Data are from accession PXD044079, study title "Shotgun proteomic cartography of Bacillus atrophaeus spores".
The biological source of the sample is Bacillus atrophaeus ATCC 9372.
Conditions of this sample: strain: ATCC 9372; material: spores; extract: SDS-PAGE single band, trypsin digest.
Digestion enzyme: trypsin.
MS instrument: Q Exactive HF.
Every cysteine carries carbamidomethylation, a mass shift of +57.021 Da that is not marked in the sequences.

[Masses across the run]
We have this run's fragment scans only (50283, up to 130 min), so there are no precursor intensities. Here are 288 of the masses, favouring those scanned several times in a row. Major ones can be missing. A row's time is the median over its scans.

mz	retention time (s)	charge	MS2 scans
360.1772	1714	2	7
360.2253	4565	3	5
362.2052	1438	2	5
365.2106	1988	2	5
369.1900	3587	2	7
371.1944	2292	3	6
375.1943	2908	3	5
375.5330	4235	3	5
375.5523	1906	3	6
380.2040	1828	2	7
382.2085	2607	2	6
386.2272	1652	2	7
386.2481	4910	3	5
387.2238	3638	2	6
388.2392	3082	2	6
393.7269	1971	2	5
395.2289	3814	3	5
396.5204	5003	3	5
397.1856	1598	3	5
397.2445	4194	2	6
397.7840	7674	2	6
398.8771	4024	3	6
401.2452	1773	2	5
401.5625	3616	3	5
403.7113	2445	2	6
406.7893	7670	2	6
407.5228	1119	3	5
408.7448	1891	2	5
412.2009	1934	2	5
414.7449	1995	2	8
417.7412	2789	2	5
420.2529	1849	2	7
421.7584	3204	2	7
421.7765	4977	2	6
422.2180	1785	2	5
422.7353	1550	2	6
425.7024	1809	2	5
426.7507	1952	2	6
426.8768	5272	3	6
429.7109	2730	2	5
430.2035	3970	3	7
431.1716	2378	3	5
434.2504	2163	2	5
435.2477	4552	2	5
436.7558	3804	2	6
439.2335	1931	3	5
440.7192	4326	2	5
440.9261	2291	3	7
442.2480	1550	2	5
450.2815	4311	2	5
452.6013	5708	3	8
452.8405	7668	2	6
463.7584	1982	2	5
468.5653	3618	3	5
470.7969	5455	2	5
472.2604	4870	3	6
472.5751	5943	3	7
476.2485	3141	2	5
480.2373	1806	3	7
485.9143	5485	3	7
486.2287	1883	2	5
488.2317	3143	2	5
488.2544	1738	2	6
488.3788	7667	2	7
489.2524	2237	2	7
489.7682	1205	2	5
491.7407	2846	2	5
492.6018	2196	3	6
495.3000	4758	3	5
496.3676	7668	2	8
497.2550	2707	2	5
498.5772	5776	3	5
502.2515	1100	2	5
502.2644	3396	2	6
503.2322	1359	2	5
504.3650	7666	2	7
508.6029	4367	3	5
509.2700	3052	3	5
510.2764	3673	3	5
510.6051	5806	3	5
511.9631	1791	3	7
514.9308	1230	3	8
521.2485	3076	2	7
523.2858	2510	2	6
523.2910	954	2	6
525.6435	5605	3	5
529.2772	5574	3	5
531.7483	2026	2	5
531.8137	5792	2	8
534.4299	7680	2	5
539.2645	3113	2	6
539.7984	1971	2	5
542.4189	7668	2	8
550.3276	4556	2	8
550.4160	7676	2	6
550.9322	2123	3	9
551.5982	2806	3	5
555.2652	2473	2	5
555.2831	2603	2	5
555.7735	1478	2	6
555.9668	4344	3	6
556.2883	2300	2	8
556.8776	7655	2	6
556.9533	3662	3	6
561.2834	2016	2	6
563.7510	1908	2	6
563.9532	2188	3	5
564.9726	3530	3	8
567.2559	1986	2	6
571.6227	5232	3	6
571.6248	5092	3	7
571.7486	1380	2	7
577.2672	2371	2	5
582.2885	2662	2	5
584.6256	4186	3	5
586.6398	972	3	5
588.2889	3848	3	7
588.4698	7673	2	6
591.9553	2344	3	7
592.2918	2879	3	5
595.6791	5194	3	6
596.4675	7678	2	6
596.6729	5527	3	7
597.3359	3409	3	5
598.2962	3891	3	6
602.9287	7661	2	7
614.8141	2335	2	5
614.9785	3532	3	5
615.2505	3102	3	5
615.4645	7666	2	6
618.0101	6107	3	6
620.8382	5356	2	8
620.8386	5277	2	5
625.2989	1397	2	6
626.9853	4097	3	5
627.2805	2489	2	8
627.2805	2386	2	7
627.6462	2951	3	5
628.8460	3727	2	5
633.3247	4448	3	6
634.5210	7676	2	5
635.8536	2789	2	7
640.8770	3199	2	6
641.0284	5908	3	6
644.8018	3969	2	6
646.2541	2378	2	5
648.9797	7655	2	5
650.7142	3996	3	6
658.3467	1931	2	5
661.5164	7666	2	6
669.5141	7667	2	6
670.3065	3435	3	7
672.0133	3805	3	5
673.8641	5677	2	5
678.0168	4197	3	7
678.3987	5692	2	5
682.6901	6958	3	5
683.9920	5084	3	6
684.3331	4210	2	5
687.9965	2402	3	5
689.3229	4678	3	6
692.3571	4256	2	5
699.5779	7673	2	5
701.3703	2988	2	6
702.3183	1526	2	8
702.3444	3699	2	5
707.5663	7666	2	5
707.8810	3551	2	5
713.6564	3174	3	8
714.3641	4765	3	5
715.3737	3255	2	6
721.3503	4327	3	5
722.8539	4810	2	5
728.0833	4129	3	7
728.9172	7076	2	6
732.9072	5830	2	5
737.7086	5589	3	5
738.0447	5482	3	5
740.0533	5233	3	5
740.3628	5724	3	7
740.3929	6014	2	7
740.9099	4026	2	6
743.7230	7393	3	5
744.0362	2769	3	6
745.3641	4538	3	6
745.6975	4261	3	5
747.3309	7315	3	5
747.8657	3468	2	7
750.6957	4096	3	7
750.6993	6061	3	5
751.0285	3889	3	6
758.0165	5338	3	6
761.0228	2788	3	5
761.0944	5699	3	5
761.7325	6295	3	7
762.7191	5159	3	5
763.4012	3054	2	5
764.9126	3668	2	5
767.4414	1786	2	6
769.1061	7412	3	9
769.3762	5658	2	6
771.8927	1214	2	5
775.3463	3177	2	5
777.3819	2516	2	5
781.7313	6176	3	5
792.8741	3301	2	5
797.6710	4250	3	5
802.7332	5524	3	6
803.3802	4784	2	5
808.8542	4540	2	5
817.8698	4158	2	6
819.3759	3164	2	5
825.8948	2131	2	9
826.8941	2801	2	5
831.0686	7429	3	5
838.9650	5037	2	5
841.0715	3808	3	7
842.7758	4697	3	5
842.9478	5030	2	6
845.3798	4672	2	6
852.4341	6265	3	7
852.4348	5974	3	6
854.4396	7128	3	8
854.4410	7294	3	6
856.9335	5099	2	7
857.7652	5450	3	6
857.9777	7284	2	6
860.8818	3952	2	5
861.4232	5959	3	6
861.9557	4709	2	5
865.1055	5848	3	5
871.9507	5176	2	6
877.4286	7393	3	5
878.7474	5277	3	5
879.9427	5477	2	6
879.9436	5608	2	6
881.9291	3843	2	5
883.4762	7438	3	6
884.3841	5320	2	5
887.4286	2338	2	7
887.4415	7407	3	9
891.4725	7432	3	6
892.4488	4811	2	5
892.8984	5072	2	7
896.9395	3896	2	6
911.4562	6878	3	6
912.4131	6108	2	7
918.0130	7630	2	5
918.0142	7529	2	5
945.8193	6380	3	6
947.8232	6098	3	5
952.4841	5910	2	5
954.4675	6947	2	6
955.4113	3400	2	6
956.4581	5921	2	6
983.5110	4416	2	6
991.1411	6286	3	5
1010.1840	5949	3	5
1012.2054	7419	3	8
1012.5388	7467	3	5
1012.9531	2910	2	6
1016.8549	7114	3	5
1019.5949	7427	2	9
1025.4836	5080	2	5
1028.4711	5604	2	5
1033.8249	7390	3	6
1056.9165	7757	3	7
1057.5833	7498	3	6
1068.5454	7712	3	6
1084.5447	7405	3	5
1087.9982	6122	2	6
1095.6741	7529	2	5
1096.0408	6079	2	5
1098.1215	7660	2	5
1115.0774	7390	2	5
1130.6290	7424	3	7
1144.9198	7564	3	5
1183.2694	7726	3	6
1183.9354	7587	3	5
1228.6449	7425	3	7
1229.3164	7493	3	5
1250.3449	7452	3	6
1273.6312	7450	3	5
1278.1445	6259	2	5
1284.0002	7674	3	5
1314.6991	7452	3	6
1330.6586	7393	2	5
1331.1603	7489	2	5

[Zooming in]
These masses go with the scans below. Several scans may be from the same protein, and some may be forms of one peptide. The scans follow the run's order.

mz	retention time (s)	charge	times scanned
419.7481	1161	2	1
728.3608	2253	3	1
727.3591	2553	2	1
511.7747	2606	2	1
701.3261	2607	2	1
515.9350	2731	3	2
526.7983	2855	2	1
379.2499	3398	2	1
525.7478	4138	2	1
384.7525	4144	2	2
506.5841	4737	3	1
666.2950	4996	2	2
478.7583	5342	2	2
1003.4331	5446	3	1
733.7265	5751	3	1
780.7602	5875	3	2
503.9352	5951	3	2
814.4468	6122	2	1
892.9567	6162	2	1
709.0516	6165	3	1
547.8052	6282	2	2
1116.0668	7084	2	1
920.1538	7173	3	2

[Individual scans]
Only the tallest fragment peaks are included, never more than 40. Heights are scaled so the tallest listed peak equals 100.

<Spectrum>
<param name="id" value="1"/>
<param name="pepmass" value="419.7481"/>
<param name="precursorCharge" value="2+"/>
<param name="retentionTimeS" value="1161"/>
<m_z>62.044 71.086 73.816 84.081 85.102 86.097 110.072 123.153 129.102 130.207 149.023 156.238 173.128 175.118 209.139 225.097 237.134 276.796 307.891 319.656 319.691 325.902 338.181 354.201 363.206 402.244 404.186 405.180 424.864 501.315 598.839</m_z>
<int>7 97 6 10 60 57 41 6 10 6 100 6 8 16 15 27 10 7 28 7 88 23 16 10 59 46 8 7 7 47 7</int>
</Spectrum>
Fragment matches:
ion	m/z
imm(L/I)	86.097
imm(H)	110.072
a2	173.128
y1	175.118
int(HV-28)	209.139
int(SH)	225.097
int(HV)	237.134
y5(2+)	319.691
b3	338.181
y6-18(2+)	354.201
y6(2+)	363.206
y3	402.244
y4	501.315
Proposed sequence: ISHVLNR
Match probability: 99%
Source protein: Probable septum site-determining protein MinC (minC, A0ABM5LZM9)

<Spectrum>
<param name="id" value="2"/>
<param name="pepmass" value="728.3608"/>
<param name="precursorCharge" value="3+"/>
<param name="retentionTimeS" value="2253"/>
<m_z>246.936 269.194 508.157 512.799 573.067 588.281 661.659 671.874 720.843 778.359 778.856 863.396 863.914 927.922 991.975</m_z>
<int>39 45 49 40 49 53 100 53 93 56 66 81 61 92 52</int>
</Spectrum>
Fragment matches:
ion	m/z
y10(2+)	588.281
y12(2+)	720.843
y13(2+)	778.359
y13(2+) M+1	778.856
y15(2+)	863.396
y16(2+)	927.922
y17(2+)	991.975
Proposed sequence: SLKEGLDQHPSISSEDRER
Match probability: 90%
Source protein: Serine protein kinase (BATR1942_02085, A0ABM5LUF4)

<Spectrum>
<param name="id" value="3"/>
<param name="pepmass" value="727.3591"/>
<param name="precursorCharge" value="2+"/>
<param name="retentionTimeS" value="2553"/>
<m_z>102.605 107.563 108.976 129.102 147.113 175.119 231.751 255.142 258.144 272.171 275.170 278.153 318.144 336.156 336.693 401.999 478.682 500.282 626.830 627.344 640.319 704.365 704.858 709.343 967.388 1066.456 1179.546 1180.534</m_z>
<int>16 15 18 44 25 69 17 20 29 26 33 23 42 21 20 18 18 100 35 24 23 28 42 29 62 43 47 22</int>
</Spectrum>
Fragment matches:
ion	m/z
y1-18	129.102
y1	147.113
y2-17	258.144
y2	275.170
b8	967.388
b9	1066.456
b10	1179.546
Proposed sequence: AACRTEYDVLQK
Match probability: 90%
Source protein: Aminohydrolase (BATR1942_04195, A0ABM5LV14)

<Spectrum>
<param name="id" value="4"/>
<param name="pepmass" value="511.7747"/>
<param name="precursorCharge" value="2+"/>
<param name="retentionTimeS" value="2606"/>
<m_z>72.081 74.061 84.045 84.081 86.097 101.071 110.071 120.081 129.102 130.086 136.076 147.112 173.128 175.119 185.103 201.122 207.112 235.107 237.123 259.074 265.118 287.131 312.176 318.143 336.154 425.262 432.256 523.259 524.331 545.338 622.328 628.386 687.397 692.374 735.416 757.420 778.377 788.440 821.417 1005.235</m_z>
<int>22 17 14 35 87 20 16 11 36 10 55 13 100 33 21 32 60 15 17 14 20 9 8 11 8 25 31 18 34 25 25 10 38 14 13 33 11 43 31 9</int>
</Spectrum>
Fragment matches:
ion	m/z
imm(V)	72.081
imm(T)	74.061
imm(L/I)	86.097
imm(H)	110.071
imm(Y)	136.076
y1	175.119
a2	207.112
b2	235.107
int(YT-28)	237.123
int(YT)	265.118
y2	312.176
b3-18	318.143
b3	336.154
y3	425.262
y4	524.331
y5	687.397
y6	788.440
Proposed sequence: AYTYVLHR
Match probability: 99%
Source protein: YncE family protein (BATR1942_16675, A0ABM5M2H5)

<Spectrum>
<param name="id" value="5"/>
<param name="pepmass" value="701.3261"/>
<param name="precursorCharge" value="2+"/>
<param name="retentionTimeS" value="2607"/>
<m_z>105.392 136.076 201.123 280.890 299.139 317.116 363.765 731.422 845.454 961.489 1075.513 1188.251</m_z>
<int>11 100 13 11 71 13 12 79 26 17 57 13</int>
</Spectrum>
Fragment matches:
ion	m/z
imm(Y)	136.076
a2	299.139
y6	731.422
y7	845.454
y9	1075.513
Proposed sequence: YYDDNPSFRPK
Match probability: 90%
Source protein: Fructose-1,6-bisphosphatase class 3 (fbp, A0ABN3ZEW6)

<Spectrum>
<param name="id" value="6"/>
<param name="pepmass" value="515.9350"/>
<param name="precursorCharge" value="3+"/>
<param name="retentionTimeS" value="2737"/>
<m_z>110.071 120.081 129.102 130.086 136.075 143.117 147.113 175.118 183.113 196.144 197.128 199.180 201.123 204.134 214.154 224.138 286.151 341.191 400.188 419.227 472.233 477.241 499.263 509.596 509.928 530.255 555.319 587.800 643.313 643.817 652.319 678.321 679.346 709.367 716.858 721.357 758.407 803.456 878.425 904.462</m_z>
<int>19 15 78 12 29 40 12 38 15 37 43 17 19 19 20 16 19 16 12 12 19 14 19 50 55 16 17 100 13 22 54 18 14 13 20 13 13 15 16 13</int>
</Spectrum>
Fragment matches:
ion	m/z
imm(H)	110.071
y1-18	129.102
y1-17	130.086
imm(Y)	136.075
y1	147.113
a2	201.123
y2	204.134
y3	341.191
prec-18(3+)	509.928
y5	555.319
y12(2+)	716.858
Proposed sequence: IDYDKNEITLHGK
Match probability: 90%
Source protein: Fructose-1,6-bisphosphatase class 3 (fbp, A0ABN3ZEW6)

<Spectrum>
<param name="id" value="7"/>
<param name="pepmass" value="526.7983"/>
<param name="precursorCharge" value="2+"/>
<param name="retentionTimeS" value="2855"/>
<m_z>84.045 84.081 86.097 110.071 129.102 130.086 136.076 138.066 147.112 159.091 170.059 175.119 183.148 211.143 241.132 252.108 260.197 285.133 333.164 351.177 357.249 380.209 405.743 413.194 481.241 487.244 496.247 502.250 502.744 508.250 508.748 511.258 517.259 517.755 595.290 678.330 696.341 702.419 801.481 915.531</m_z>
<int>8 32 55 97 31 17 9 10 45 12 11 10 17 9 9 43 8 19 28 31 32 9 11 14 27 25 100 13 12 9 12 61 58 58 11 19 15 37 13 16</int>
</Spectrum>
Fragment matches:
ion	m/z
imm(K-17)	84.081
imm(L/I)	86.097
imm(H)	110.071
y1-18	129.102
y1-17	130.086
y1	147.112
int(PI-28)	183.148
int(PI)	211.143
b2	252.108
y2	260.197
b3-18	333.164
b3	351.177
y3	357.249
b5	595.290
b6-18	678.330
b6	696.341
y6	702.419
y7	801.481
y8	915.531
Proposed sequence: HNVPFTPIK
Match probability: 99%
Source protein: Aminohydrolase (BATR1942_04195, A0ABM5LV14)

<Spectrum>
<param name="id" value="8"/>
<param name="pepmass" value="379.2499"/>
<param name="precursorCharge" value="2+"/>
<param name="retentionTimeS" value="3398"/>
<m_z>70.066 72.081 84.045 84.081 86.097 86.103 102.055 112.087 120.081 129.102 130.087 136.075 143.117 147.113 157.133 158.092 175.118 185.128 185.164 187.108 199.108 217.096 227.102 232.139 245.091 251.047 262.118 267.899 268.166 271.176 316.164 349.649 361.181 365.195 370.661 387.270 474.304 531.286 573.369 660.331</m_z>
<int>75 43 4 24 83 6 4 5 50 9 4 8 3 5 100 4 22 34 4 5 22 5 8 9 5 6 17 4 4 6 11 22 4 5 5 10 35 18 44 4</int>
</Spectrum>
Fragment matches:
ion	m/z
imm(V)	72.081
imm(L/I)	86.097
imm(R-17)	112.087
a2	157.133
y1-17	158.092
y1	175.118
b2	185.128
int(VS)	187.108
y2-17	271.176
y3	387.270
y4	474.304
y5	573.369
Proposed sequence: AIVSVIR
Match probability: 99%
Source protein: Bacillithiol biosynthesis deacetylase BshB1 (BATR1942_09100, A0ABM5LY09)

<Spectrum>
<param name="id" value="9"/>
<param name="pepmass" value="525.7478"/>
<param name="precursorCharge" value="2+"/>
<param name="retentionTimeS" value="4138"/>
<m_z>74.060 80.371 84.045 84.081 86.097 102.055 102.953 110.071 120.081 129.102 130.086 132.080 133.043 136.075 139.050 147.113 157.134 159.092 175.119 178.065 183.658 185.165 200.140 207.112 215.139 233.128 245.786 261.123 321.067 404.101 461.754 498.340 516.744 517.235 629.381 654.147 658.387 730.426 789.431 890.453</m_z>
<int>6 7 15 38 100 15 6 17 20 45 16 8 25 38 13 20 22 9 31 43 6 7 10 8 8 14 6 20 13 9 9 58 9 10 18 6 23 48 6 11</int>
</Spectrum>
Fragment matches:
ion	m/z
imm(T)	74.060
imm(L/I)	86.097
a1	133.043
y1	175.119
b2	321.067
b3-18	404.101
y4	498.340
prec-18(2+)	516.744
prec-17(2+)	517.235
y5	629.381
y6	730.426
y7	890.453
Proposed sequence: CCTMPLLR
Match probability: 99%
Source protein: Aminohydrolase (BATR1942_04195, A0ABM5LV14)

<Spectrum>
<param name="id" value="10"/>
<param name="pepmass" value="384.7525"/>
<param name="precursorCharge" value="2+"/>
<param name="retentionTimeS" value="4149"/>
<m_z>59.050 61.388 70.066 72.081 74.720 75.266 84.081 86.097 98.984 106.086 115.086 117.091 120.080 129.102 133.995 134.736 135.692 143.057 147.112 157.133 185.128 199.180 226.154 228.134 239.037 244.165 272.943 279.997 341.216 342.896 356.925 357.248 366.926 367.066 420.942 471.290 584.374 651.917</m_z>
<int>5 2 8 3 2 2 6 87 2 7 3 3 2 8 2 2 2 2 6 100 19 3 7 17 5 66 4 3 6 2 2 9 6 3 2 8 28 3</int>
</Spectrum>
Fragment matches:
ion	m/z
imm(P)	70.066
imm(K-17)	84.081
imm(L/I)	86.097
y1-18	129.102
y1	147.112
a2	157.133
b2	185.128
y2-18	226.154
int(LN)	228.134
y2	244.165
int(ILN)	341.216
y3	357.248
y4	471.290
y5	584.374
Proposed sequence: AILNLPK
Match probability: 99%
Source protein: Fructose-1,6-bisphosphatase class 3 (fbp, A0ABN3ZEW6)

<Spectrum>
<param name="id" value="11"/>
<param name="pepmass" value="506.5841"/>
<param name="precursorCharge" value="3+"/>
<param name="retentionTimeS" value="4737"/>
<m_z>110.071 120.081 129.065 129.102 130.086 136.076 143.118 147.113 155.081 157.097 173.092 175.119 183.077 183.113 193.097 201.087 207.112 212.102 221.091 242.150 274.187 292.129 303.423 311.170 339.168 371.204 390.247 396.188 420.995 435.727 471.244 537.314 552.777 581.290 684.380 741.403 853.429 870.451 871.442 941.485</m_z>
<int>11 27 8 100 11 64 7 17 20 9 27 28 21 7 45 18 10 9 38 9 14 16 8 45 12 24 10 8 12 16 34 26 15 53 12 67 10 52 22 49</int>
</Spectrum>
Fragment matches:
ion	m/z
imm(F)	120.081
int(AG)	129.065
int(GV-28)	129.102
imm(Y)	136.076
int(GV)	157.097
a2	173.092
y1	175.119
b2-18	183.077
int(GY-28)	193.097
b2	201.087
int(GY)	221.091
int(GYA)	292.129
b4-18	339.168
y6(2+)	371.204
y3	390.247
b5-18	396.188
y7(2+)	435.727
y8(2+)	471.244
y4	537.314
y9(2+)	552.777
y10(2+)	581.290
y5	684.380
y6	741.403
y7-17	853.429
y7	870.451
y8	941.485
Proposed sequence: EAGVGYAEGFFSKR
Match probability: 99%
Source protein: Bacillithiol biosynthesis deacetylase BshB1 (BATR1942_09100, A0ABM5LY09)

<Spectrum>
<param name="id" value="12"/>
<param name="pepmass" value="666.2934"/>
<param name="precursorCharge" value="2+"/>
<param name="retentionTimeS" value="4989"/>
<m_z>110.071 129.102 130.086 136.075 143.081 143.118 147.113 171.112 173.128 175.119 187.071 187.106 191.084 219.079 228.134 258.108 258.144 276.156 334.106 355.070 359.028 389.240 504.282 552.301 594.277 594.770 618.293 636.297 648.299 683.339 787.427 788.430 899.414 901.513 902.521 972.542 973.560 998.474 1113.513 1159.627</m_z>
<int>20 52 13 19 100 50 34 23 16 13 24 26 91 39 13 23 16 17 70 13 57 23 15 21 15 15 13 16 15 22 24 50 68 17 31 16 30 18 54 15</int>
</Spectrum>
Fragment matches:
ion	m/z
y1-18	129.102
y1-17	130.086
imm(Y)	136.075
y1	147.113
int(VS)	187.106
a2	191.084
b2	219.079
y2-18	258.144
y2	276.156
b3	334.106
y3	389.240
y4	552.301
y5	683.339
y7	899.414
y8	998.474
y9	1113.513
Proposed sequence: SMDVSEMYLEK
Match probability: 90%
Source protein: Heptaprenyl diphosphate synthase component II (BATR1942_09240, A0ABM5LY11)

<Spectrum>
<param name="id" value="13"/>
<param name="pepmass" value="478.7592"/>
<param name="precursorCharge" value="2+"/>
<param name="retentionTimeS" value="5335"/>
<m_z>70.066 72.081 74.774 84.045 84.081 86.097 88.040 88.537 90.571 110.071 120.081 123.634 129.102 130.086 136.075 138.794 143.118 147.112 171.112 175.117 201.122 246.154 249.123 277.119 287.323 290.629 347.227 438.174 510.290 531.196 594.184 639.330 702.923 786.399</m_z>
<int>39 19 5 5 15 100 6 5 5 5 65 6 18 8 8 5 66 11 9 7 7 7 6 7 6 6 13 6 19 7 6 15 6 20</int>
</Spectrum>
Fragment matches:
ion	m/z
imm(E-18)	84.045
imm(K-17)	84.081
imm(L/I)	86.097
imm(F)	120.081
y1-18	129.102
y1-17	130.086
imm(Y)	136.075
a2	143.118
y1	147.112
b2	171.112
int(SL)	201.122
int(FE-28)	249.123
int(FE)	277.119
y3	347.227
y4	510.290
y5	639.330
y6	786.399
Proposed sequence: GLFEYSLK
Match probability: 99%
Source protein: tRNA (guanine-N(7)-)-methyltransferase (trmB, A0ABN3ZBW6)

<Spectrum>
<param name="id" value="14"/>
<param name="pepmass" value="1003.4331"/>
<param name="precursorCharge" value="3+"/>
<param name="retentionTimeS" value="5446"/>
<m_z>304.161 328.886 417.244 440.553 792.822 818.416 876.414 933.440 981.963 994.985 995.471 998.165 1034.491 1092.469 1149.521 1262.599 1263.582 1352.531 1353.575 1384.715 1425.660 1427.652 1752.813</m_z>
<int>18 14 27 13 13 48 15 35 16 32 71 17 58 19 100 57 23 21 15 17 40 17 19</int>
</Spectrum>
Fragment matches:
ion	m/z
y2	304.161
y3	417.244
y7	818.416
y8	933.440
y9	1034.491
b10	1092.469
y10	1149.521
y11	1262.599
y12	1425.660
Proposed sequence: SPDHIQQGNDMECAYLDTDGNMVIER
Match probability: 90%
Source protein: Probable septum site-determining protein MinC (minC, A0ABM5LZM9)

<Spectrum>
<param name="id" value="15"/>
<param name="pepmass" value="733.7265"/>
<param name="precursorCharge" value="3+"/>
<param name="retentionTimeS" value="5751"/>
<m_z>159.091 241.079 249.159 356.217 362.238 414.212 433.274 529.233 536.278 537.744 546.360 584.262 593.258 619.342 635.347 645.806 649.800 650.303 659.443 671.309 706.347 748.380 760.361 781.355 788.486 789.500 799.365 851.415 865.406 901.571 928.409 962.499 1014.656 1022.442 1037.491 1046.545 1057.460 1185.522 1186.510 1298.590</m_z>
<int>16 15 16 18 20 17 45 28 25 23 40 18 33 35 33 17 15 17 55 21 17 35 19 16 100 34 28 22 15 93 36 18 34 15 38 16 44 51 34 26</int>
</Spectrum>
Fragment matches:
ion	m/z
a2	249.159
int(LIE)	356.217
y3	362.238
b3	414.212
y4	433.274
b8(2+)	529.233
y5	546.360
b9-18(2+)	584.262
b9(2+)	593.258
b10(2+)	649.800
b10(2+) M+1	650.303
y6	659.443
b5	671.309
b11(2+)	706.347
b6-18	781.355
y7	788.486
b6	799.365
y8	901.571
b7	928.409
y9	1014.656
b8	1057.460
b9	1185.522
b10	1298.590
Proposed sequence: YLHQEQEEQLIELIASKK
Match probability: 99%
Source protein: Probable septum site-determining protein MinC (minC, A0ABM5LZM9)

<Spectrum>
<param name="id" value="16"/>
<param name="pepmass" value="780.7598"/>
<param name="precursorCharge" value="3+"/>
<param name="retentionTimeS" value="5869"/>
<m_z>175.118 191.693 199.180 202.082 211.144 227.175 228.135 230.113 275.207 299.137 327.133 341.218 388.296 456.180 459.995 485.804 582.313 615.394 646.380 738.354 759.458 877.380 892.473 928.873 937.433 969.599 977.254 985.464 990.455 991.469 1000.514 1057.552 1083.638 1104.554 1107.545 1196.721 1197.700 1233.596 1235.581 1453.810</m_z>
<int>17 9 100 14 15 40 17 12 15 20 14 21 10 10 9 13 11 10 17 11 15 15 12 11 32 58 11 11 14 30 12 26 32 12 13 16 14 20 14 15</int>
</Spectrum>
Fragment matches:
ion	m/z
a2	199.180
int(NS)	202.082
int(PI)	211.144
b2	227.175
int(IN)	228.135
int(TQ)	230.113
y2	275.207
b3	341.218
y3	388.296
int(PIIEE)	582.313
y5	646.380
y6	759.458
y8	969.599
y18(2+)	1057.552
y9	1083.638
y10	1196.721
y12	1453.810
Proposed sequence: LINSETTQEQLNPIIEEIKK
Match probability: 99%
Source protein: Heptaprenyl diphosphate synthase component II (BATR1942_09240, A0ABM5LY11)

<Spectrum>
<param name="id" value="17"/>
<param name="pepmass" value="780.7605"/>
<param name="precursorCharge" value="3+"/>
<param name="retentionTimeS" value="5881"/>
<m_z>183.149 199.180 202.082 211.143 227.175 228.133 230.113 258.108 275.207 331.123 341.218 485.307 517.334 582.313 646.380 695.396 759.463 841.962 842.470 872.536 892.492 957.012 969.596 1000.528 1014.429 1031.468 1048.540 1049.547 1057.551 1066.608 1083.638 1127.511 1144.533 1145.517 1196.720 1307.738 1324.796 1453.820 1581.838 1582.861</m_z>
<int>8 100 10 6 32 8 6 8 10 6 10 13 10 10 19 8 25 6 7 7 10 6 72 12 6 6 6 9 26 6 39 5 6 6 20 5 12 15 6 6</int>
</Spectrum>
The same precursor as scan 16 and at about the same time. The peaks in common include that scan's y2, y5, y6, y8, y9, y10, y12 and y18(2+).
Fragment matches:
ion	m/z
int(PI-28)	183.149
a2	199.180
int(NS)	202.082
int(PI)	211.143
b2	227.175
int(IN)	228.133
int(TQ)	230.113
int(QE)	258.108
y2	275.207
int(NSE)	331.123
b3	341.218
y8(2+)	485.307
y4	517.334
int(PIIEE)	582.313
y5	646.380
int(PIIEEI)	695.396
y6	759.463
y14(2+)	841.962
y14(2+) M+1	842.470
y7	872.536
y15(2+)	892.492
y16(2+)	957.012
y8	969.596
y17(2+)	1000.528
y18-18(2+)	1048.540
y18(2+)	1057.551
y9-17	1066.608
y9	1083.638
b10-17	1127.511
b10	1144.533
y10	1196.720
y11-17	1307.738
y11	1324.796
y12	1453.820
Proposed sequence: LINSETTQEQLNPIIEEIKK
Match probability: 99%
Source protein: Heptaprenyl diphosphate synthase component II (BATR1942_09240, A0ABM5LY11)

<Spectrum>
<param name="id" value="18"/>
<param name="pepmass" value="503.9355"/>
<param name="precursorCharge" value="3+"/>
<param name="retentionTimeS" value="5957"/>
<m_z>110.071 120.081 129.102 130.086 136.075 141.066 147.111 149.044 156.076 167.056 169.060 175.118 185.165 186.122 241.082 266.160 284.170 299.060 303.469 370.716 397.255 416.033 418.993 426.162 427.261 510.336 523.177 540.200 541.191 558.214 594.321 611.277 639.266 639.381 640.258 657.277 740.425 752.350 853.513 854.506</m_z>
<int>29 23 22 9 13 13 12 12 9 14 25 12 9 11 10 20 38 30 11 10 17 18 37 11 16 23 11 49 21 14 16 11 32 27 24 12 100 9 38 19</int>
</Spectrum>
Fragment matches:
ion	m/z
imm(H)	110.071
y1-18	129.102
y1-17	130.086
y1	147.111
b2-17	169.060
y2-18	266.160
y2	284.170
y6(2+)	370.716
y3	397.255
b4-18	426.162
y7(2+)	427.261
y4	510.336
b5-18	540.200
b5-17	541.191
b5	558.214
b6-18	639.266
y5	639.381
b6-17	640.258
b6	657.277
y6	740.425
b7-18	752.350
y7	853.513
Proposed sequence: QGEENVLTELLHK
Match probability: 99%
Source protein: Aminohydrolase (BATR1942_04195, A0ABM5LV14)

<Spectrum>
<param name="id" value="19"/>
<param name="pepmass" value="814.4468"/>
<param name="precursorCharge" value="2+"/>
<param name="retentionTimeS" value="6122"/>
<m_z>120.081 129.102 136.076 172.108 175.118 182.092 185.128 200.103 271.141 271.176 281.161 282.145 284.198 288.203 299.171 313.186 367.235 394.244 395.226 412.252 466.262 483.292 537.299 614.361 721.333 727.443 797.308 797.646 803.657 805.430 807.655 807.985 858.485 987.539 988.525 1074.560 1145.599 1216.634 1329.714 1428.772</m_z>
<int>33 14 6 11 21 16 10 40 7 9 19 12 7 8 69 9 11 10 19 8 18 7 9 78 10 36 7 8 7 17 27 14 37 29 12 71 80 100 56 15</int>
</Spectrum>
Fragment matches:
ion	m/z
a2	172.108
y1	175.118
b2-18	182.092
int(IA)	185.128
b2	200.103
a3	271.176
b3-18	281.161
b3-17	282.145
int(AVI)	284.198
y2	288.203
b3	299.171
b4-18	394.244
b4-17	395.226
b4	412.252
b5-17	466.262
b5	483.292
b6-17	537.299
y5	614.361
y6	727.443
y7	858.485
y9	1074.560
y10	1145.599
y11	1216.634
y12	1329.714
Proposed sequence: QAVIAASEMLPTQLR
Match probability: 99%
Source protein: Probable septum site-determining protein MinC (minC, A0ABM5LZM9)

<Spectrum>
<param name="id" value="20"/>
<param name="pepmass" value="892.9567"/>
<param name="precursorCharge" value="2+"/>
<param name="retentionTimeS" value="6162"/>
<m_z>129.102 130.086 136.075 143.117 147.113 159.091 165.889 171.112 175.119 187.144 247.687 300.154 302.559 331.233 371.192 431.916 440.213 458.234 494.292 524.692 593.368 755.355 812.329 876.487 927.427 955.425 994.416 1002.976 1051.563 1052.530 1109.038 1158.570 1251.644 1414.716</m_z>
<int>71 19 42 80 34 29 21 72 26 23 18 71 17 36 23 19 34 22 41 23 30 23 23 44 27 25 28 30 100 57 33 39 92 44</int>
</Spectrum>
Fragment matches:
ion	m/z
y1-18	129.102
y1-17	130.086
imm(Y)	136.075
a2	143.117
y1	147.113
b2	171.112
b3	300.154
y3	331.233
b4	371.192
y4	494.292
y5	593.368
y12	1251.644
y13	1414.716
Proposed sequence: GLEAYSLTDNGAVYAIK
Match probability: 99%
Source protein: Serine protein kinase (BATR1942_02085, A0ABM5LUF4)

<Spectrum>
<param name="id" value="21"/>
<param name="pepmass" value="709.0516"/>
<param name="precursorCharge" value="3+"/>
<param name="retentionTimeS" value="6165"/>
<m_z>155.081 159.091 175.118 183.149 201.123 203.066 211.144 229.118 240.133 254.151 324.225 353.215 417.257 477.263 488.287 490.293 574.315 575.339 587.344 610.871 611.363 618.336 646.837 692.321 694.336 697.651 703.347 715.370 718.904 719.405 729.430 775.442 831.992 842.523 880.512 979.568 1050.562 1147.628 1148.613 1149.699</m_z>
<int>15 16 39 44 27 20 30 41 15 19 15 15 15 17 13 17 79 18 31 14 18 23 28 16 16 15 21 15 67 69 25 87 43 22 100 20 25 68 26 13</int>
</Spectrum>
Fragment matches:
ion	m/z
y1	175.118
int(PL-28)	183.149
int(LS)	201.123
b2	203.066
int(PL)	211.144
int(PLL)	324.225
y4	417.257
y5	488.287
y9(2+)	490.293
y11(2+)	575.339
y17(3+)	587.344
y12(2+)	610.871
y14(2+)	718.904
y14(2+) M+1	719.405
y7	729.430
y15(2+)	775.442
y16(2+)	831.992
y8	842.523
y17(2+)	880.512
y9	979.568
y11	1149.699
Proposed sequence: SDYPLLSEAGLHLLQAGGKR
Match probability: 99%
Source protein: Heptaprenyl diphosphate synthase component II (BATR1942_09240, A0ABM5LY11)

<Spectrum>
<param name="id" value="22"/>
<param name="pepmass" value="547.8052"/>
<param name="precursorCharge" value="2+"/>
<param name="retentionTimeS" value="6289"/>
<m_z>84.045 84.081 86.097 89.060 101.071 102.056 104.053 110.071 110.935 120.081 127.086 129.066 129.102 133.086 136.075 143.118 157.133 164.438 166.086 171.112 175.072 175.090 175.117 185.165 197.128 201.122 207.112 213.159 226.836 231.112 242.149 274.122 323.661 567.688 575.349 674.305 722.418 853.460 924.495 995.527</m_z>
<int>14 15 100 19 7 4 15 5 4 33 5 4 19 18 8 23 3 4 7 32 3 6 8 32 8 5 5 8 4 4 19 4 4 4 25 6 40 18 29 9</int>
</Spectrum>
Fragment matches:
ion	m/z
imm(L/I)	86.097
imm(M)	104.053
imm(F)	120.081
a2	143.118
b2	171.112
y1	175.117
int(SI)	201.122
b3	242.149
int(AAM)	274.122
y5	575.349
y6	722.418
y7	853.460
y8	924.495
y9	995.527
Proposed sequence: VAAMFSILSR
Match probability: 99%
Source protein: Serine protein kinase (BATR1942_02085, A0ABM5LUF4)

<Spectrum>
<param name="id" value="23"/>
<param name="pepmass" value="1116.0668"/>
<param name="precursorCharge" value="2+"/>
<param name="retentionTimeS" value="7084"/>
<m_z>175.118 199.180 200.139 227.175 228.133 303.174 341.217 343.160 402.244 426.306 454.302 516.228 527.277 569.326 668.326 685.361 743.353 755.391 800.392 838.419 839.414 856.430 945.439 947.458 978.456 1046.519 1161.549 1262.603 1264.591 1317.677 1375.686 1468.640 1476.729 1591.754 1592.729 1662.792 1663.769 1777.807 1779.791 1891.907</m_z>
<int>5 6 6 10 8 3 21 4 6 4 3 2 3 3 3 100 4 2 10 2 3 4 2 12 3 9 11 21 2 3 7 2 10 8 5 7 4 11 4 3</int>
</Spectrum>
Fragment matches:
ion	m/z
y1	175.118
a2	199.180
int(LN-28)	200.139
b2	227.175
int(LN)	228.133
y2	303.174
b3	341.217
int(NID)	343.160
y3	402.244
a4	426.306
b4	454.302
b5	569.326
y6-17	668.326
y6	685.361
b7	755.391
y7	800.392
b8-18	838.419
b8-17	839.414
b8	856.430
y8	947.458
y9	1046.519
y10	1161.549
y11	1262.603
y12	1375.686
y13	1476.729
y14	1591.754
y15	1662.792
y16	1777.807
Proposed sequence: LLNIDADTLTDVFDPGEVQR
Match probability: 99%
Source protein: tRNA (guanine-N(7)-)-methyltransferase (trmB, A0ABN3ZBW6)

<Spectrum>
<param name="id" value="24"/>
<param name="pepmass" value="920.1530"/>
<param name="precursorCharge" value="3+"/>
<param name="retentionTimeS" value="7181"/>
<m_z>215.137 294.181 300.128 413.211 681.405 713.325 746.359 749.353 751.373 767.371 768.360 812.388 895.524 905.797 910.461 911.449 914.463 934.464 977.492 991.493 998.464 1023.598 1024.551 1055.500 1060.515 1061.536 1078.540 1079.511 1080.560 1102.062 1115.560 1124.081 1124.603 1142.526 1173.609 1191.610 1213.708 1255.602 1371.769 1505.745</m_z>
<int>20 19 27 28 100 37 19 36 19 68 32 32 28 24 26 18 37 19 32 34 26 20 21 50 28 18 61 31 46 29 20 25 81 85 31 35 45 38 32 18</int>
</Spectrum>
Fragment matches:
ion	m/z
b3	300.128
b4	413.211
y7	681.405
y9	895.524
y17(2+)	910.461
prec-17(3+)	914.463
y10	1023.598
y20(2+)	1080.560
y21-17(2+)	1115.560
y21(2+)	1124.081
y22(2+)	1173.609
Proposed sequence: NANLVSIINNETLTVTQTIPLAGAPR + a calcium ion in place of two protons (+37.947 Da) (site open)
Match probability: 40%
Source protein: YncE family protein (BATR1942_16675, A0ABM5M2H5), if the peptide is right

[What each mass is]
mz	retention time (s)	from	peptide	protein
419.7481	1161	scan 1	ISHVLNR	minC
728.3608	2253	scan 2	SLKEGLDQHPSISSEDRER	Serine protein kinase (A0ABM5LUF4)
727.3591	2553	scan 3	AACRTEYDVLQK	Aminohydrolase (A0ABM5LV14)
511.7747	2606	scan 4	AYTYVLHR	YncE family protein (A0ABM5M2H5)
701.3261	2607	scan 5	YYDDNPSFRPK	fbp
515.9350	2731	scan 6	IDYDKNEITLHGK	fbp
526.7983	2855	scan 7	HNVPFTPIK	Aminohydrolase (A0ABM5LV14)
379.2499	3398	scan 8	AIVSVIR	Bacillithiol biosynthesis deacetylase BshB1 (A0ABM5LY09)
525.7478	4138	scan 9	CCTMPLLR	Aminohydrolase (A0ABM5LV14)
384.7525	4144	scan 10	AILNLPK	fbp
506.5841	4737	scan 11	EAGVGYAEGFFSKR	Bacillithiol biosynthesis deacetylase BshB1 (A0ABM5LY09)
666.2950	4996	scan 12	SMDVSEMYLEK	Heptaprenyl diphosphate synthase component II (A0ABM5LY11)
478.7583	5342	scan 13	GLFEYSLK	trmB
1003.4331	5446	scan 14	SPDHIQQGNDMECAYLDTDGNMVIER	minC
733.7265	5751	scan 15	YLHQEQEEQLIELIASKK	minC
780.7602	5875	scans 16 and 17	LINSETTQEQLNPIIEEIKK	Heptaprenyl diphosphate synthase component II (A0ABM5LY11)
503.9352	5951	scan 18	QGEENVLTELLHK	Aminohydrolase (A0ABM5LV14)
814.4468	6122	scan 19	QAVIAASEMLPTQLR	minC
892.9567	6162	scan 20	GLEAYSLTDNGAVYAIK	Serine protein kinase (A0ABM5LUF4)
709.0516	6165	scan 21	SDYPLLSEAGLHLLQAGGKR	Heptaprenyl diphosphate synthase component II (A0ABM5LY11)
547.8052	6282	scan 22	VAAMFSILSR	Serine protein kinase (A0ABM5LUF4)
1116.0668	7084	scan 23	LLNIDADTLTDVFDPGEVQR	trmB
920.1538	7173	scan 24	NANLVSIINNETLTVTQTIPLAGAPR + a calcium ion in place of two protons (+37.947 Da) (site open) (only a guess)	YncE family protein (A0ABM5M2H5), if the peptide is right

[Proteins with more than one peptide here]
- Scans 1, 14, 15 and 19: 4 peptides of Probable septum site-determining protein MinC (minC, A0ABM5LZM9). These scans cover residues 62-79 and 161-208 of its 226 residues.
- Scans 2, 20 and 22: 3 peptides of Serine protein kinase (BATR1942_02085, A0ABM5LUF4). These scans cover residues 118-134, 354-363 and 438-456 of its 631 residues.
- Scans 3, 7, 9 and 18: 4 peptides of Aminohydrolase (BATR1942_04195, A0ABM5LV14). These scans cover residues 12-23, 110-131 and 277-284 of its 286 residues.
- Scans 5, 6 and 10: 3 peptides of Fructose-1,6-bisphosphatase class 3 (fbp, A0ABN3ZEW6). These scans cover residues 28-34, 275-285 and 334-346 of its 641 residues.
- Scans 8 and 11: 2 peptides of Bacillithiol biosynthesis deacetylase BshB1 (BATR1942_09100, A0ABM5LY09). These scans cover residues 88-94 and 210-223 of its 236 residues.
- Scans 12, 16, 17 and 21: 3 peptides of Heptaprenyl diphosphate synthase component II (BATR1942_09240, A0ABM5LY11). These scans cover residues 27-46, 255-274 and 281-291 of its 320 residues.
- Scans 13 and 23: 2 peptides of tRNA (guanine-N(7)-)-methyltransferase (trmB, A0ABN3ZBW6). These scans cover residues 92-111 and 157-164 of its 213 residues.